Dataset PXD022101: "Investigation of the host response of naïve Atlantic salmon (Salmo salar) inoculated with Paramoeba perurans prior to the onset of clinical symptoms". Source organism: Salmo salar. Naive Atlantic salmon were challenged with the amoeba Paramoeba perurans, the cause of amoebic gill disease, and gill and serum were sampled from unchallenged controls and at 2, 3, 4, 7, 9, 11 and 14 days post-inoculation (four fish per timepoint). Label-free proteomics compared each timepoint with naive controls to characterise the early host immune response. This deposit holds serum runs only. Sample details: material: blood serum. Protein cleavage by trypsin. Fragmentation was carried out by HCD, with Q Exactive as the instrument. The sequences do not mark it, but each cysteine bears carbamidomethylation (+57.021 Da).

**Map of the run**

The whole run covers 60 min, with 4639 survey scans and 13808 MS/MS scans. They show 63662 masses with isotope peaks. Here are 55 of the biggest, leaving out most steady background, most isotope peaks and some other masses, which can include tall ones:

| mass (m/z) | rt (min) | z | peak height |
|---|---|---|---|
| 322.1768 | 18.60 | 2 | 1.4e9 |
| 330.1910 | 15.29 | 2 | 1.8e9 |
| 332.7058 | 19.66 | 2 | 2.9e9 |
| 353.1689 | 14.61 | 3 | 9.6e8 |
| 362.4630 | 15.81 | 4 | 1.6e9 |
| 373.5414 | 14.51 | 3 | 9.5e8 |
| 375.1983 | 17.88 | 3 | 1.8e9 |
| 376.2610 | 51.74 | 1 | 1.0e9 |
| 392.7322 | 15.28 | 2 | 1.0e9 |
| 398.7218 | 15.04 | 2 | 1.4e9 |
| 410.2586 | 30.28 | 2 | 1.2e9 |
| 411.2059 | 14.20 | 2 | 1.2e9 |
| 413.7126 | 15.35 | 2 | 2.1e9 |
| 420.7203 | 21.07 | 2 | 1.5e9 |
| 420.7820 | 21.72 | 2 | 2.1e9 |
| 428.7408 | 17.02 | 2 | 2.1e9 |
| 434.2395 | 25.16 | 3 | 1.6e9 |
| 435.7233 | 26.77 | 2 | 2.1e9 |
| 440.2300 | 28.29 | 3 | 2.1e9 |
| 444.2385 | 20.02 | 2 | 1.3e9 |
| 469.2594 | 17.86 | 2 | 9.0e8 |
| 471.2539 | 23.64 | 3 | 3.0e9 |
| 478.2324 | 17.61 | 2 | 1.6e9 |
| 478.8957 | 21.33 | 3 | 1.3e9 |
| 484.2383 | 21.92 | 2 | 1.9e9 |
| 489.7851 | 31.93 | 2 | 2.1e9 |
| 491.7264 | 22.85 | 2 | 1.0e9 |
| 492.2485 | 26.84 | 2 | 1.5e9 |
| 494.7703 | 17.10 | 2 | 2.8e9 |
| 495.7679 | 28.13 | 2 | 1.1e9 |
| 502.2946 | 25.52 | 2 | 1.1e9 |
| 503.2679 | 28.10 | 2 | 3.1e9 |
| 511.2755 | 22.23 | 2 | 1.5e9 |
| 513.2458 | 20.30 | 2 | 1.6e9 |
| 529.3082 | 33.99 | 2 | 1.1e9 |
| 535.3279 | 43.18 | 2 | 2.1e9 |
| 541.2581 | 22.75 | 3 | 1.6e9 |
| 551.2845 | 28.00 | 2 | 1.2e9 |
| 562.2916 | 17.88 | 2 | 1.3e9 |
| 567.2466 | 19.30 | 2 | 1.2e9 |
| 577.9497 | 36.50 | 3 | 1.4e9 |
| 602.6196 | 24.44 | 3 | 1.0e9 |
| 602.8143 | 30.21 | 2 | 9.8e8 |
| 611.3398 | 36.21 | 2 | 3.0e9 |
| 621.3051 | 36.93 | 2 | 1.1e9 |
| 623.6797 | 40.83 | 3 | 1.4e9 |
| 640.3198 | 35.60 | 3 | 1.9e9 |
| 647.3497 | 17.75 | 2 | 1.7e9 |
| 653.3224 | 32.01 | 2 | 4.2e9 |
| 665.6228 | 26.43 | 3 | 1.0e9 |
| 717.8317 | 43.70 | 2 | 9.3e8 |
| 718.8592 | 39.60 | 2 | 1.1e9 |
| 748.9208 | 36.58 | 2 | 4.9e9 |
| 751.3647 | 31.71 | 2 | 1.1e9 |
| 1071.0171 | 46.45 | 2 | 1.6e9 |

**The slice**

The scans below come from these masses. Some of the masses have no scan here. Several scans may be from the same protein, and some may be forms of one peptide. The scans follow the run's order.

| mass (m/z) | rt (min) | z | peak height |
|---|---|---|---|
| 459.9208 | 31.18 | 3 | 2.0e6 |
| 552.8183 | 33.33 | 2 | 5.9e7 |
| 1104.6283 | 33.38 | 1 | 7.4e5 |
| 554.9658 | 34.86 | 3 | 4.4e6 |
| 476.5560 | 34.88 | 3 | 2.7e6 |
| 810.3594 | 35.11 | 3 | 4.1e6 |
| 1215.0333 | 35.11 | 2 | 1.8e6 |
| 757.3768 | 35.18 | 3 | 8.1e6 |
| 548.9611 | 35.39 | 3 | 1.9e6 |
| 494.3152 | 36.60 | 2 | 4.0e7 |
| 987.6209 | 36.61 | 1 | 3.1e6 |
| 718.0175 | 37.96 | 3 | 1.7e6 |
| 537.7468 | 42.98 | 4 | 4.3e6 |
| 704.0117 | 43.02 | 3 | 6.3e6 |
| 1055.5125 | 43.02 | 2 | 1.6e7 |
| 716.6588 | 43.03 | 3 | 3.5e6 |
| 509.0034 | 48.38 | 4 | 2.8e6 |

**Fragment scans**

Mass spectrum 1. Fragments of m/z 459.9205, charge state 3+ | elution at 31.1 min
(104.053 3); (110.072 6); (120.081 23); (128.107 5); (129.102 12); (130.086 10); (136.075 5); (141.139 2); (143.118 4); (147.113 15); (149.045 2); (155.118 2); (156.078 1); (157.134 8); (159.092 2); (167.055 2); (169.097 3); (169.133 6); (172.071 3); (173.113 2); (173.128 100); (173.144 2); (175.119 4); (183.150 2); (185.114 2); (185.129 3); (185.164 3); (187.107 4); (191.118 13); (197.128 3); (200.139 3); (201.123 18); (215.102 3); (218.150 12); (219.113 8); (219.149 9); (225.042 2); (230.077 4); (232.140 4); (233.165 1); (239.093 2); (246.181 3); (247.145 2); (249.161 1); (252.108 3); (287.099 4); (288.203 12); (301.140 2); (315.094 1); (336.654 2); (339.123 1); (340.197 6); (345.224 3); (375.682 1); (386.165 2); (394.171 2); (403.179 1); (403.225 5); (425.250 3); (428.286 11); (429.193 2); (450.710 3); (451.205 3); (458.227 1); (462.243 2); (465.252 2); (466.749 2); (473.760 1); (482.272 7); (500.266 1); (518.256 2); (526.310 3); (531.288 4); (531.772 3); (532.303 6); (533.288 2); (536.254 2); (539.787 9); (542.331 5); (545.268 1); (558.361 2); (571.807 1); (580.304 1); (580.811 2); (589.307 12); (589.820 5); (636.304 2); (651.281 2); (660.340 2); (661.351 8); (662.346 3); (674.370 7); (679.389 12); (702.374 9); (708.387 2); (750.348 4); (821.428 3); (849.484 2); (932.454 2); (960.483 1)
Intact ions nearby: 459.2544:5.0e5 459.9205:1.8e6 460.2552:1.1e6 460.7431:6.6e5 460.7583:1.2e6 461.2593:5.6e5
Best hit: SLVDNGIHNPLAK (99%)
Labelled peaks: 110.072 = H immonium, 129.102 = y(1)-H2O, 130.086 = y(1)-NH3, 147.113 = y(1), 157.134 = int(LA-CO), 172.071 = int(NG), 173.128 = a(2), 185.129 = int(LA), 187.107 = int(VD-CO), 200.139 = y(2)-H2O, 201.123 = b(2), 215.102 = int(VD), 218.150 = y(2), 230.077 = int(DN), 252.108 = int(HN), 287.099 = int(DNG), 340.197 = y(6) 2+, 386.165 = int(VDNG), 425.250 = y(8) 2+, 428.286 = y(4), 462.243 = int(IHNP), 473.760 = y(9)-NH3 2+, 482.272 = y(9) 2+, 539.787 = y(10) 2+, 542.331 = y(5), 571.807 = b(11)-H2O 2+, 580.811 = b(11) 2+, 679.389 = y(6), 932.454 = b(9)-H2O

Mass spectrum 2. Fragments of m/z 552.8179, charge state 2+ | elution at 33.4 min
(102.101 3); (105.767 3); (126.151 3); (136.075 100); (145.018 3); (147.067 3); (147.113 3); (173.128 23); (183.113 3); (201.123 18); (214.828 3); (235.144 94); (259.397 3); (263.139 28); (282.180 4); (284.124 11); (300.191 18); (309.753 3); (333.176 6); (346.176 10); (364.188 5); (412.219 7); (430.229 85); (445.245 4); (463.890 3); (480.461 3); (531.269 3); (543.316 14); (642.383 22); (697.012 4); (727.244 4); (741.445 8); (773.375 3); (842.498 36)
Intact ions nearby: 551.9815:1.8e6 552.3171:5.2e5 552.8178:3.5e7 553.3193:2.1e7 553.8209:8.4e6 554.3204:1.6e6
Best hit: YVTVVLPGEK (99%)
Labelled peaks: 136.075 = Y immonium, 147.113 = y(1), 173.128 = int(VT-CO), 183.113 = int(VT-H2O), 201.123 = int(VT), 235.144 = a(2), 263.139 = b(2), 282.180 = int(VTV-H2O), 284.124 = int(PGE), 300.191 = int(VTV), 333.176 = y(3), 346.176 = b(3)-H2O, 364.188 = b(3), 412.219 = y(4)-H2O, 430.229 = y(4), 445.245 = b(4)-H2O, 543.316 = y(5), 642.383 = y(6), 741.445 = y(7), 842.498 = y(8)

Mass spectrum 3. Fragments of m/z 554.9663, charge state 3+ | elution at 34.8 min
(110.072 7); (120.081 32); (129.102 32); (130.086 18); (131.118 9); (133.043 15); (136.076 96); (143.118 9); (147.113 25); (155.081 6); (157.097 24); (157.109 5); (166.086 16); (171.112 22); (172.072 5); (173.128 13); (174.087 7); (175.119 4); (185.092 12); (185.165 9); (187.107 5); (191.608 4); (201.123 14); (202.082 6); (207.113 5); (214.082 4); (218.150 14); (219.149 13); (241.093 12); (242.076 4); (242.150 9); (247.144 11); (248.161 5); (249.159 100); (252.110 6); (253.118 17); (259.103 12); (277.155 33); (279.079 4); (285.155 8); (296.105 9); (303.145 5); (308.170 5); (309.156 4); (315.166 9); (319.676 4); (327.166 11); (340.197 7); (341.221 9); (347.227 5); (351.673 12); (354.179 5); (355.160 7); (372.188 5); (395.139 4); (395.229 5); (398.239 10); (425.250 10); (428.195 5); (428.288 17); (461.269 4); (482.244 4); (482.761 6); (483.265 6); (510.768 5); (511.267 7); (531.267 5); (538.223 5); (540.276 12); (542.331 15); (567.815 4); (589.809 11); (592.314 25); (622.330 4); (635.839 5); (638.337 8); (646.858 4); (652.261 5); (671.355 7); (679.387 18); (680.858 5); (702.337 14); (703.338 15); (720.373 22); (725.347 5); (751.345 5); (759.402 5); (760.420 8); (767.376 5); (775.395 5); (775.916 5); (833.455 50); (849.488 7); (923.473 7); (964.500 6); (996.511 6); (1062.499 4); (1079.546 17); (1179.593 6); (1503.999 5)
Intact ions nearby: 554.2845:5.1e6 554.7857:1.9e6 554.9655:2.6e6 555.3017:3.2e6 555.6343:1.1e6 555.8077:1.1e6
Against scan 1, the neutral mass is about 285.14 Da heavier. Shared peaks include scan 1's y(1), y(2), y(4), y(5), y(6), y(6) 2+ and y(8) 2+.
Best hit: IGNSLVDN(deam)GIHNPLAK (99%)
Labelled peaks: 110.072 = H immonium, 129.102 = y(1)-H2O, 130.086 = y(1)-NH3, 143.118 = a(2), 147.113 = y(1), 171.112 = b(2), 201.123 = y(2)-NH3, 218.150 = y(2), 241.093 = int(GNS-H2O), 259.103 = int(GNS), 285.155 = b(3), 308.170 = int(GIH), 315.166 = int(NSL), 340.197 = y(6) 2+, 354.179 = b(4)-H2O, 355.160 = b(4)-NH3, 372.188 = b(4), 425.250 = y(8) 2+, 428.288 = y(4), 482.761 = y(9) 2+, 483.265 = y(9) 2+ 13C, 531.267 = y(10)-H2O 2+, 540.276 = y(10) 2+, 542.331 = y(5), 589.809 = y(11) 2+, 679.387 = y(6), 680.858 = y(13)-H2O 2+, 775.395 = y(15) 2+, 849.488 = y(8), 1079.546 = y(10)

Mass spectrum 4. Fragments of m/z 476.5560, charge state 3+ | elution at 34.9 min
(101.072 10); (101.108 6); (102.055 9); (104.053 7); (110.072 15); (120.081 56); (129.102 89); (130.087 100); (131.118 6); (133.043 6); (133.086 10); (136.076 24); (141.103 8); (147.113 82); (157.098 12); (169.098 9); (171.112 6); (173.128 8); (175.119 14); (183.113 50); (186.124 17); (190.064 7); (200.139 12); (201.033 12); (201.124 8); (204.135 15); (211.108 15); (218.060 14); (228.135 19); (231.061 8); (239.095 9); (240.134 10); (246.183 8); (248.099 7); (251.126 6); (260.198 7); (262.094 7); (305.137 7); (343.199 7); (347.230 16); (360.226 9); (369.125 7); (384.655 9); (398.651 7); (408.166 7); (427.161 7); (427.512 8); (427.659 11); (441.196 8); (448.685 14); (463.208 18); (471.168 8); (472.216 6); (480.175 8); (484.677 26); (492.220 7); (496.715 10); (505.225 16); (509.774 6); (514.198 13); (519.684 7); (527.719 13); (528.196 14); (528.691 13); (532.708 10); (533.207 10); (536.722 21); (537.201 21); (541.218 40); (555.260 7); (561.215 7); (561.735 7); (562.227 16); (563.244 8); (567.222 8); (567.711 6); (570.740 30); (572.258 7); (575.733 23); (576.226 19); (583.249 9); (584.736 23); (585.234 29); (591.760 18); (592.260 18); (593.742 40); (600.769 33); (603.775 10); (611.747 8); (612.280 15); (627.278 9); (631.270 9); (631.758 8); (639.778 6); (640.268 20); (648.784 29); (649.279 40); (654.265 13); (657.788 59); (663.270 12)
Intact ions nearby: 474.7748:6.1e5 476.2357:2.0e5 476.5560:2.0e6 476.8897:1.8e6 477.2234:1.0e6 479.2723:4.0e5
Best hit: LNGAEICIGDSLK, carrying a calcium ion in place of two protons (+37.947 Da) at an undetermined site (90%)
Labelled peaks: 101.108 = K immonium, 129.102 = y(1)-H2O, 130.087 = y(1)-NH3, 133.043 = C(cam) immonium, 147.113 = y(1), 200.139 = a(2), 211.108 = b(2)-NH3, 228.135 = b(2), 260.198 = y(2), 347.230 = y(3), 572.258 = y(10) 2+, 591.760 = y(11)-H2O 2+, 592.260 = y(11)-H2O 2+ 13C, 600.769 = y(11) 2+, 648.784 = y(12)-H2O 2+, 649.279 = y(12)-NH3 2+, 657.788 = y(12) 2+

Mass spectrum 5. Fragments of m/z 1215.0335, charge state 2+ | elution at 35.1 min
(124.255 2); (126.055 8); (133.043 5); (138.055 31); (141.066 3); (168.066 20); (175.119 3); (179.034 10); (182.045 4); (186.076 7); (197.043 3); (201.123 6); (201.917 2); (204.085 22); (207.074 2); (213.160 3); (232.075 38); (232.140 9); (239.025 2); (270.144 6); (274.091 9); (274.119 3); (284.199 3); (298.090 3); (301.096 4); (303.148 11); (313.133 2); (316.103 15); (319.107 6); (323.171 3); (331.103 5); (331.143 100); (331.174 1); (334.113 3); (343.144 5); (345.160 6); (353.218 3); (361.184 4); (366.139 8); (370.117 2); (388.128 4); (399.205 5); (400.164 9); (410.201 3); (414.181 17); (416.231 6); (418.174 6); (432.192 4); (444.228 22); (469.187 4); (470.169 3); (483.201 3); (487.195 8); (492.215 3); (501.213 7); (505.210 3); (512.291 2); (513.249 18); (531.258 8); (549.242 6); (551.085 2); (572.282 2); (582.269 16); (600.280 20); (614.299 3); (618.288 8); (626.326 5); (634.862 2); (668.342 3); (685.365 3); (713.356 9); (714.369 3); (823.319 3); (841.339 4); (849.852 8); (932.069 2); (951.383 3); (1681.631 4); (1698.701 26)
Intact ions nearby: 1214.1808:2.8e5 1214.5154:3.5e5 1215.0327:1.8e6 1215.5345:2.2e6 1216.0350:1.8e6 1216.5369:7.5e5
Best hit: CAVISSIPGGNSSTFQCNGMEGR (99%)
Labelled peaks: 133.043 = a(1), 175.119 = y(1), 201.123 = int(IS), 213.160 = int(VI), 232.075 = b(2), 232.140 = y(2), 284.199 = int(AVI), 303.148 = a(3), 313.133 = b(3)-H2O, 331.143 = b(3), 361.184 = y(3), 416.231 = a(4), 444.228 = b(4), 492.215 = y(4), 513.249 = b(5)-H2O, 531.258 = b(5), 549.242 = y(5), 600.280 = b(6)-H2O, 618.288 = b(6), 713.356 = b(7)-H2O, 823.319 = y(7), 841.339 = y(16)-NH3 2+, 849.852 = y(16) 2+, 951.383 = y(8), 1698.701 = y(16)

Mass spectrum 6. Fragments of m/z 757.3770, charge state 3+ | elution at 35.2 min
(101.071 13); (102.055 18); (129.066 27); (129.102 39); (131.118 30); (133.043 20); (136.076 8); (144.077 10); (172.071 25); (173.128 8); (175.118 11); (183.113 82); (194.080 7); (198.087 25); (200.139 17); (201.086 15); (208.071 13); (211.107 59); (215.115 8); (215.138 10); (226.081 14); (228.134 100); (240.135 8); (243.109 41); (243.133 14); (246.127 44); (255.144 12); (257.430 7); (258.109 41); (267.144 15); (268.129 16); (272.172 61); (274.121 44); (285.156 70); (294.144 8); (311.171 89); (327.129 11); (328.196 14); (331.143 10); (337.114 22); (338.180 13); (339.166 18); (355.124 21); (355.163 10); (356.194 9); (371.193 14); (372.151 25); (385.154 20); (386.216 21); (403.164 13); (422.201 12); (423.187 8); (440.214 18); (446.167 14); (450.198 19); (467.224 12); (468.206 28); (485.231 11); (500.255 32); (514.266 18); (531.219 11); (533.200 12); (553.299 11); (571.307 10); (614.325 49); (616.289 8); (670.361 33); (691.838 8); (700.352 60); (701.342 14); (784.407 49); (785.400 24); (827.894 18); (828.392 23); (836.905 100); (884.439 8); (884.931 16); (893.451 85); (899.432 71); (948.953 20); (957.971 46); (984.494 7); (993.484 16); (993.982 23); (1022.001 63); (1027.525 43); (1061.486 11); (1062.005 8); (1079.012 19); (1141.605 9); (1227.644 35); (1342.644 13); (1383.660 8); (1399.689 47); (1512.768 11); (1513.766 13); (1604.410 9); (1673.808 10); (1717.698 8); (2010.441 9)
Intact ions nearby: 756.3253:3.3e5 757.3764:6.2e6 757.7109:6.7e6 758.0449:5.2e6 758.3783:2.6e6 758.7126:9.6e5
Relative to scan 4, the neutral mass is about 842.46 Da heavier. The peaks in common include scan 4's b(2). Moved by the same mass, divided by the ion's charge: that scan's y(10) 2+ to 993.484 (y(18) 2+ here), y(11) 2+ to 1022.001 (y(19) 2+ here), y(12) 2+ to 1079.012 (y(20) 2+ here).
Best hit: LNGAEICIGDSLKDNGINNPR (99%)
Labelled peaks: 101.071 = int(GA-CO), 102.055 = E immonium, 129.066 = int(GA), 133.043 = C(cam) immonium, 144.077 = int(NG-CO), 172.071 = int(NG), 175.118 = y(1), 200.139 = a(2), 201.086 = int(AE), 211.107 = b(2)-NH3, 215.138 = int(EI-CO), 228.134 = b(2), 243.109 = int(NGA), 243.133 = int(EI), 246.127 = int(IC-CO), 255.144 = y(2)-NH3, 258.109 = int(GAE), 267.144 = b(3)-H2O, 268.129 = b(3)-NH3, 272.172 = y(2), 274.121 = int(IC), 285.156 = b(3), 328.196 = a(4), 331.143 = int(CIG), 338.180 = b(4)-H2O, 339.166 = b(4)-NH3, 356.194 = b(4), 371.193 = int(GAEI), 372.151 = int(NGAE), 385.154 = int(EIC-H2O), 386.216 = y(3), 403.164 = int(EIC), 446.167 = int(CIGD), 467.224 = b(5)-H2O, 468.206 = b(5)-NH3, 485.231 = b(5), 500.255 = y(4), 514.266 = y(9) 2+, 614.325 = y(11) 2+, 670.361 = y(6), 691.838 = y(13)-NH3 2+, 700.352 = y(13) 2+, 784.407 = y(7), 827.894 = y(15)-H2O 2+, 828.392 = y(15)-NH3 2+, 836.905 = y(15) 2+, 884.439 = y(16)-H2O 2+, 884.931 = y(16)-NH3 2+, 893.451 = y(16) 2+, 899.432 = y(8), 948.953 = y(17)-H2O 2+, 957.971 = y(17) 2+, 984.494 = y(18)-H2O 2+, 993.484 = y(18) 2+, 993.982 = y(18) 2+ 13C, 1022.001 = y(19) 2+, 1027.525 = y(9), 1079.012 = y(20) 2+, 1227.644 = y(11), 1399.689 = y(13), 1512.768 = y(14), 1513.766 = y(14) 13C

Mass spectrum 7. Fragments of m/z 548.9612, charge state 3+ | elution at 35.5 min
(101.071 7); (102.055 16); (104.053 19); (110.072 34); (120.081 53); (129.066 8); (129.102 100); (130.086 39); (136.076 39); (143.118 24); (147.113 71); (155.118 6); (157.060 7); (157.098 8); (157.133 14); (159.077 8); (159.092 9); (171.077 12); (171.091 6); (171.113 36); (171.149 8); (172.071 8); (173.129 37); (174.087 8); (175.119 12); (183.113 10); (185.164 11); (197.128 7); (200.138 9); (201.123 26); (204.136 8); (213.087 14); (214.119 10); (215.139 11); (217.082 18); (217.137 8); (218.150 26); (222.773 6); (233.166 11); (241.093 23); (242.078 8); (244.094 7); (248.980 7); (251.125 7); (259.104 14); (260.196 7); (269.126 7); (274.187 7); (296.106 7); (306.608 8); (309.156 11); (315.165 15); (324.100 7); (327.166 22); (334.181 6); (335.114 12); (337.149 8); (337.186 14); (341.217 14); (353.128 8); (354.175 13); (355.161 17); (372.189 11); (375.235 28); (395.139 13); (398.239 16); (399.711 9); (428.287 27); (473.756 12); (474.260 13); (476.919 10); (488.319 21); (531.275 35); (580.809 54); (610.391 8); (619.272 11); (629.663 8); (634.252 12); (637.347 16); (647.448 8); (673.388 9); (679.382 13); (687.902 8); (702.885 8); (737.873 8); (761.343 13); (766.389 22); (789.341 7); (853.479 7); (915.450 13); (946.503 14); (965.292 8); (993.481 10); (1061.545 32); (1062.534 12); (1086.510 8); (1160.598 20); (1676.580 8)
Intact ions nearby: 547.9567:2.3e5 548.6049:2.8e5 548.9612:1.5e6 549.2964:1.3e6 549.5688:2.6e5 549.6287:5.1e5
Compared with scan 3, this peptide measures about 18.02 Da lighter. Shared peaks include scan 3's b(2), b(4), y(1), y(2), y(4) and y(6). Shifted by that mass, divided by the ion's charge: that scan's y(9) 2+ to 473.756, y(10) to 1061.545, y(10) 2+ to 531.275, y(11) 2+ to 580.809, y(15) 2+ to 766.389.
Best hit: IGNSLVDN(-nh3)GIHNPLAK (70%)
Labelled peaks: 110.072 = H immonium, 129.102 = y(1)-H2O, 130.086 = y(1)-NH3, 143.118 = a(2), 147.113 = y(1), 171.113 = b(2), 200.138 = y(2)-H2O, 201.123 = y(2)-NH3, 218.150 = y(2), 241.093 = int(GNS-H2O), 259.104 = int(GNS), 315.165 = int(NSL), 354.175 = b(4)-H2O, 355.161 = b(4)-NH3, 372.189 = b(4), 428.287 = y(4), 473.756 = y(9) 2+, 474.260 = y(9) 2+ 13C, 531.275 = y(10) 2+, 580.809 = y(11) 2+, 637.347 = y(12) 2+, 679.382 = y(6), 737.873 = y(14) 2+, 766.389 = y(15) 2+, 946.503 = y(9), 1061.545 = y(10), 1086.510 = b(11)-NH3, 1160.598 = y(11)

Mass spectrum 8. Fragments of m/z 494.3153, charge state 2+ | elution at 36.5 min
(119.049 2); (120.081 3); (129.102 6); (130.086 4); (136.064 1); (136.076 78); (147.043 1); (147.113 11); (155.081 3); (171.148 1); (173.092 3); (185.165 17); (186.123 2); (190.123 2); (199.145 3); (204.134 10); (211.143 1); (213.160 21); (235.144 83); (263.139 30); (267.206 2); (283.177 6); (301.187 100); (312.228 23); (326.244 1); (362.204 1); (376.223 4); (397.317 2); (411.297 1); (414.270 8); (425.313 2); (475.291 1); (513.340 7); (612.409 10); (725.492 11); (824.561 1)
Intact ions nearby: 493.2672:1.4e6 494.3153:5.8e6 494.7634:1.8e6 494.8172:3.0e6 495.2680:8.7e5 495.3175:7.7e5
Best hit: YVIVVIPGK (99%)
Labelled peaks: 129.102 = y(1)-H2O, 130.086 = y(1)-NH3, 136.076 = Y immonium, 147.113 = y(1), 155.081 = int(PG), 171.148 = int(VV-CO), 185.165 = int(VI-CO), 186.123 = y(2)-H2O, 199.145 = int(VV), 204.134 = y(2), 211.143 = int(IP), 213.160 = int(VI), 235.144 = a(2), 263.139 = b(2), 283.177 = y(3)-H2O, 301.187 = y(3), 312.228 = int(VIV), 376.223 = b(3), 411.297 = int(VIVV), 414.270 = y(4), 425.313 = int(IVVI), 475.291 = b(4), 513.340 = y(5), 612.409 = y(6), 725.492 = y(7), 824.561 = y(8)

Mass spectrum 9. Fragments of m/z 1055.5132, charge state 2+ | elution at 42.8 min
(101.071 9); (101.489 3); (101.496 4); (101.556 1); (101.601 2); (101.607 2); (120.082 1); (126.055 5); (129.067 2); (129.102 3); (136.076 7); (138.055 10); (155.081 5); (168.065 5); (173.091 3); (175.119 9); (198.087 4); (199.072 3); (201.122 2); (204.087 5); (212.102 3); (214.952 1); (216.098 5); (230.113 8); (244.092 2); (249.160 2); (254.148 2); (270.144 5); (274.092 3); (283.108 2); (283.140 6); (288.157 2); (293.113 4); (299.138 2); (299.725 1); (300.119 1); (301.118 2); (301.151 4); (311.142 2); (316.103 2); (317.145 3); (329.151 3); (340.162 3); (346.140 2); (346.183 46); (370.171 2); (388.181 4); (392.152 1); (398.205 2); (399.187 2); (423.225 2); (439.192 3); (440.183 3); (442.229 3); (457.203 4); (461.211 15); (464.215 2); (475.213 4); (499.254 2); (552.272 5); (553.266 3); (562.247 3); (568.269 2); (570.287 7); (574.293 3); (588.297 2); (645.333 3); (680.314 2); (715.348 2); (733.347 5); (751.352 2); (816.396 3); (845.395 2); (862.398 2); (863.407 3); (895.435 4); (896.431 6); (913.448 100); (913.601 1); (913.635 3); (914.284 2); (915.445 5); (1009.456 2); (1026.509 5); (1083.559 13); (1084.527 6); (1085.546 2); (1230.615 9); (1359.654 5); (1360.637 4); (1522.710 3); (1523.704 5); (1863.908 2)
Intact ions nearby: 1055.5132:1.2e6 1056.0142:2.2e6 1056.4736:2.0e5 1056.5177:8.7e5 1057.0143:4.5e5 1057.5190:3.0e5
Best hit: ATQSSLYEFGIPGNAIDGNR (99%)
Labelled peaks: 101.071 = Q immonium, 120.082 = F immonium, 136.076 = Y immonium, 155.081 = b(2)-H2O, 173.091 = b(2), 175.119 = y(1), 198.087 = int(QS-H2O), 201.122 = int(SL), 212.102 = int(TQ-H2O), 216.098 = int(QS), 230.113 = int(TQ), 270.144 = int(SSL-H2O), 283.140 = b(3)-H2O, 288.157 = int(SSL), 293.113 = int(YE), 301.151 = b(3), 317.145 = int(TQS), 329.151 = y(3)-NH3, 340.162 = int(PGNA), 346.183 = y(3), 370.171 = b(4)-H2O, 388.181 = b(4), 440.183 = int(YEF), 457.203 = b(5)-H2O, 461.211 = y(4), 475.213 = b(5), 553.266 = int(LYEF), 568.269 = int(PGNAID), 570.287 = b(6)-H2O, 574.293 = y(5), 588.297 = b(6), 645.333 = y(6), 733.347 = b(7)-H2O, 751.352 = b(7), 816.396 = y(8), 862.398 = b(8)-H2O, 895.435 = y(9)-H2O, 896.431 = y(9)-NH3, 913.448 = y(9), 1009.456 = b(9)-H2O, 1083.559 = y(11), 1230.615 = y(12), 1359.654 = y(13), 1522.710 = y(14), 1523.704 = y(14) 13C

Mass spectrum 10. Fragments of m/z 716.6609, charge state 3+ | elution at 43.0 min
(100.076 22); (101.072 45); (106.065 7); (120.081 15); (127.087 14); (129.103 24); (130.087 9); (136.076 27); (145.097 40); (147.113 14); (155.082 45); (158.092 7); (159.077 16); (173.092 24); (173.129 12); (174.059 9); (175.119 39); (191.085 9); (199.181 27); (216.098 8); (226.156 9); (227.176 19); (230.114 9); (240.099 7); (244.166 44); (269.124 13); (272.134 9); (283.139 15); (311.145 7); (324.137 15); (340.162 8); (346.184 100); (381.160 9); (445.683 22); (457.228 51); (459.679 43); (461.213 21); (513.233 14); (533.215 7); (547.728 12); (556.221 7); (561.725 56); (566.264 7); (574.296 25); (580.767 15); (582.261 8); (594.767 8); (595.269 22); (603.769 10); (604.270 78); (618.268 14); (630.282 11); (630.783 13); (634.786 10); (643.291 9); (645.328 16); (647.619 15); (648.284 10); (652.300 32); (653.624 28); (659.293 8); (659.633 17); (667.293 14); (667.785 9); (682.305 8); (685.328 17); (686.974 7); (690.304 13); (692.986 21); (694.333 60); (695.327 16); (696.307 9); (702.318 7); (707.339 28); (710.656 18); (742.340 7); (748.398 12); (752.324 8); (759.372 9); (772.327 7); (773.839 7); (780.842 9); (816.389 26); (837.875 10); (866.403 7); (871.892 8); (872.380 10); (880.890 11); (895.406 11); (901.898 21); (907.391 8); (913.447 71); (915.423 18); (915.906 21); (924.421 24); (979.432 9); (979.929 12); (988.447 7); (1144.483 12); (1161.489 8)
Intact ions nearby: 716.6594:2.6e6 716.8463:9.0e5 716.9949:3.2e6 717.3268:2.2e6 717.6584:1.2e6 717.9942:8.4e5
Compared with scan 9, the neutral mass is about 37.95 Da heavier. Recurring here: scan 9's b(2), y(1), y(3), y(4), y(5), y(6), y(8) and y(9).
Best hit: ATQSSLYEFGIPGNAIDGNR, carrying a calcium ion in place of two protons (+37.947 Da) at an undetermined site (90%)
Labelled peaks: 101.072 = Q immonium, 120.081 = F immonium, 136.076 = Y immonium, 145.097 = a(2), 155.082 = b(2)-H2O, 158.092 = y(1)-NH3, 173.092 = b(2), 175.119 = y(1), 269.124 = int(PGN), 272.134 = y(2)-NH3, 283.139 = b(3)-H2O, 340.162 = int(PGNA), 346.184 = y(3), 457.228 = y(9) 2+, 461.213 = y(4), 574.296 = y(5), 645.328 = y(6), 690.304 = y(13)-H2O 2+, 692.986 = y(19) 3+, 710.656 = precursor-H2O 3+, 742.340 = y(7)-NH3, 759.372 = y(7), 772.327 = y(14)-NH3 2+, 780.842 = y(14) 2+, 816.389 = y(8), 871.892 = y(16)-H2O 2+, 872.380 = y(16)-NH3 2+, 880.890 = y(16) 2+, 913.447 = y(9), 915.423 = y(17)-H2O 2+, 915.906 = y(17)-NH3 2+, 924.421 = y(17) 2+, 979.432 = y(18)-H2O 2+, 979.929 = y(18)-NH3 2+, 988.447 = y(18) 2+

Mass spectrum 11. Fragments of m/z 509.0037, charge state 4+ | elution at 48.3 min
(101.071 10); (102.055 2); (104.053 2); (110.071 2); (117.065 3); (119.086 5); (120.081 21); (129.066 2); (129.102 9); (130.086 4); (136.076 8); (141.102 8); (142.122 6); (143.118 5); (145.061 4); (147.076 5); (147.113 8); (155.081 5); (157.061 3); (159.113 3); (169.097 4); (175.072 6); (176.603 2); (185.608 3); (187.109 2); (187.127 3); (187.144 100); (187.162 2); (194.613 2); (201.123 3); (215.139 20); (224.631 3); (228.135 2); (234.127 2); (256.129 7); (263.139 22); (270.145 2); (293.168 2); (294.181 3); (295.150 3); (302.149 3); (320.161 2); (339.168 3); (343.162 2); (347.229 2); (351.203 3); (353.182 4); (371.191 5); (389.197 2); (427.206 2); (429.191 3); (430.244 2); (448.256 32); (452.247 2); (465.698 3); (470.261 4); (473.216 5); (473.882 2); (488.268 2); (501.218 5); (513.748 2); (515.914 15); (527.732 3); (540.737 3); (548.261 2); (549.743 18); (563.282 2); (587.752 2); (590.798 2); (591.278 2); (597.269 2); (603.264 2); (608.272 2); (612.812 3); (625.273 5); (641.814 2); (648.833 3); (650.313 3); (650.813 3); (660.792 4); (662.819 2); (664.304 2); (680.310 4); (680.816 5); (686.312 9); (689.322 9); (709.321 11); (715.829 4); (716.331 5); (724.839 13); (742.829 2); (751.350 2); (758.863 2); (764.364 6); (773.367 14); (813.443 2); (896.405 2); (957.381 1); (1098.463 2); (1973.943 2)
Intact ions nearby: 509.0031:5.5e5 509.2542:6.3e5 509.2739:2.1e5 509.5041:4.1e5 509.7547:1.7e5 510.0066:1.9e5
Best hit: TISSVPAGSSLTLAFDPGFK plus a calcium ion in place of two protons (+37.947 Da), site not determined (40%)
Labelled peaks: 101.071 = int(AG-CO), 117.065 = int(GS-CO), 120.081 = F immonium, 129.066 = int(AG), 129.102 = y(1)-H2O, 130.086 = y(1)-NH3, 141.102 = int(PA-CO), 145.061 = int(GS), 147.076 = int(SS-CO), 147.113 = y(1), 155.081 = int(PG), 157.061 = int(SS-H2O), 159.113 = int(SV-CO), 169.097 = int(PA), 175.072 = int(SS), 187.109 = int(SV), 187.144 = a(2), 201.123 = int(IS), 215.139 = b(2), 224.631 = y(4) 2+, 294.181 = y(2), 302.149 = int(PGF), 351.203 = y(3), 371.191 = b(4)-H2O, 430.244 = y(4)-H2O, 448.256 = y(4), 470.261 = b(5)-H2O, 488.268 = b(5), 680.310 = y(13)-H2O 2+, 680.816 = y(13)-H2O 2+ 13C, 689.322 = y(13) 2+, 715.829 = y(14)-H2O 2+, 716.331 = y(14)-NH3 2+, 724.839 = y(14) 2+, 764.364 = y(15)-H2O 2+, 773.367 = y(15) 2+

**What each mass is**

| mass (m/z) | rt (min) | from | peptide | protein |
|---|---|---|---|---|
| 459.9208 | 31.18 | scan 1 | SLVDNGIHNPLAK | Uncharacterized protein isoform X1 (A0A1S3NSH8) |
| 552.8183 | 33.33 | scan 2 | YVTVVLPGEK | Uncharacterized protein isoform X1 (A0A1S3NSH8) |
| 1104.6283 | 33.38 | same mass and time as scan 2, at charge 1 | YVTVVLPGEK | Uncharacterized protein isoform X1 (A0A1S3NSH8) |
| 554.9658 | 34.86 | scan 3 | IGNSLVDN(deam)GIHNPLAK | Uncharacterized protein isoform X1 (A0A1S3NSH8) |
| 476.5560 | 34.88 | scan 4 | LNGAEICIGDSLK and a calcium ion in place of two protons (+37.947 Da), position not fixed by the fragments | Uncharacterized protein isoform X1 (A0A1S3NSH8) |
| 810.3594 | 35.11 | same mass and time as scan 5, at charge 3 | CAVISSIPGGNSSTFQCNGMEGR | Uncharacterized protein isoform X1 (A0A1S3NSH8) |
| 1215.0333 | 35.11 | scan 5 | CAVISSIPGGNSSTFQCNGMEGR | Uncharacterized protein isoform X1 (A0A1S3NSH8) |
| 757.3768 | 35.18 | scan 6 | LNGAEICIGDSLKDNGINNPR | Uncharacterized protein isoform X1 (A0A1S3NSH8) |
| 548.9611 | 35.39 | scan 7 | IGNSLVDN(-nh3)GIHNPLAK (uncertain) | Uncharacterized protein isoform X1 (A0A1S3NSH8), if the peptide is right |
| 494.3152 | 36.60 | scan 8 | YVIVVIPGK | Uncharacterized protein isoform X1 (A0A1S3NSH8) |
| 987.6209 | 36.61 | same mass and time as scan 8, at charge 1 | YVIVVIPGK | Uncharacterized protein isoform X1 (A0A1S3NSH8) |
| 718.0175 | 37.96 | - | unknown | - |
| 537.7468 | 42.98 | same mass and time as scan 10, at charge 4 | ATQSSLYEFGIPGNAIDGNR, carrying a calcium ion in place of two protons (+37.947 Da) at an undetermined site | Uncharacterized protein isoform X1 (A0A1S3NSH8) |
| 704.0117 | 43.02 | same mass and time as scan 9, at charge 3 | ATQSSLYEFGIPGNAIDGNR | Uncharacterized protein isoform X1 (A0A1S3NSH8) |
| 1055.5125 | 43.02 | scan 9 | ATQSSLYEFGIPGNAIDGNR | Uncharacterized protein isoform X1 (A0A1S3NSH8) |
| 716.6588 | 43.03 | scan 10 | ATQSSLYEFGIPGNAIDGNR, carrying a calcium ion in place of two protons (+37.947 Da) at an undetermined site | Uncharacterized protein isoform X1 (A0A1S3NSH8) |
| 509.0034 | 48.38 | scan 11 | TISSVPAGSSLTLAFDPGFK + a calcium ion in place of two protons (+37.947 Da) (site open) (only a guess) | Uncharacterized protein isoform X1 (A0A1S3NSH8), if the peptide is right |

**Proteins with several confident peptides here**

- Scans 1, 2, 3, 4, 5, 6, 8, 9 and 10: 8 peptides of Uncharacterized protein isoform X1 (LOC106581121, A0A1S3NSH8). These scans cover residues 115-130, 153-162, 189-208 and 254-306 of its 330 residues. Scans 7 and 11 may belong here too.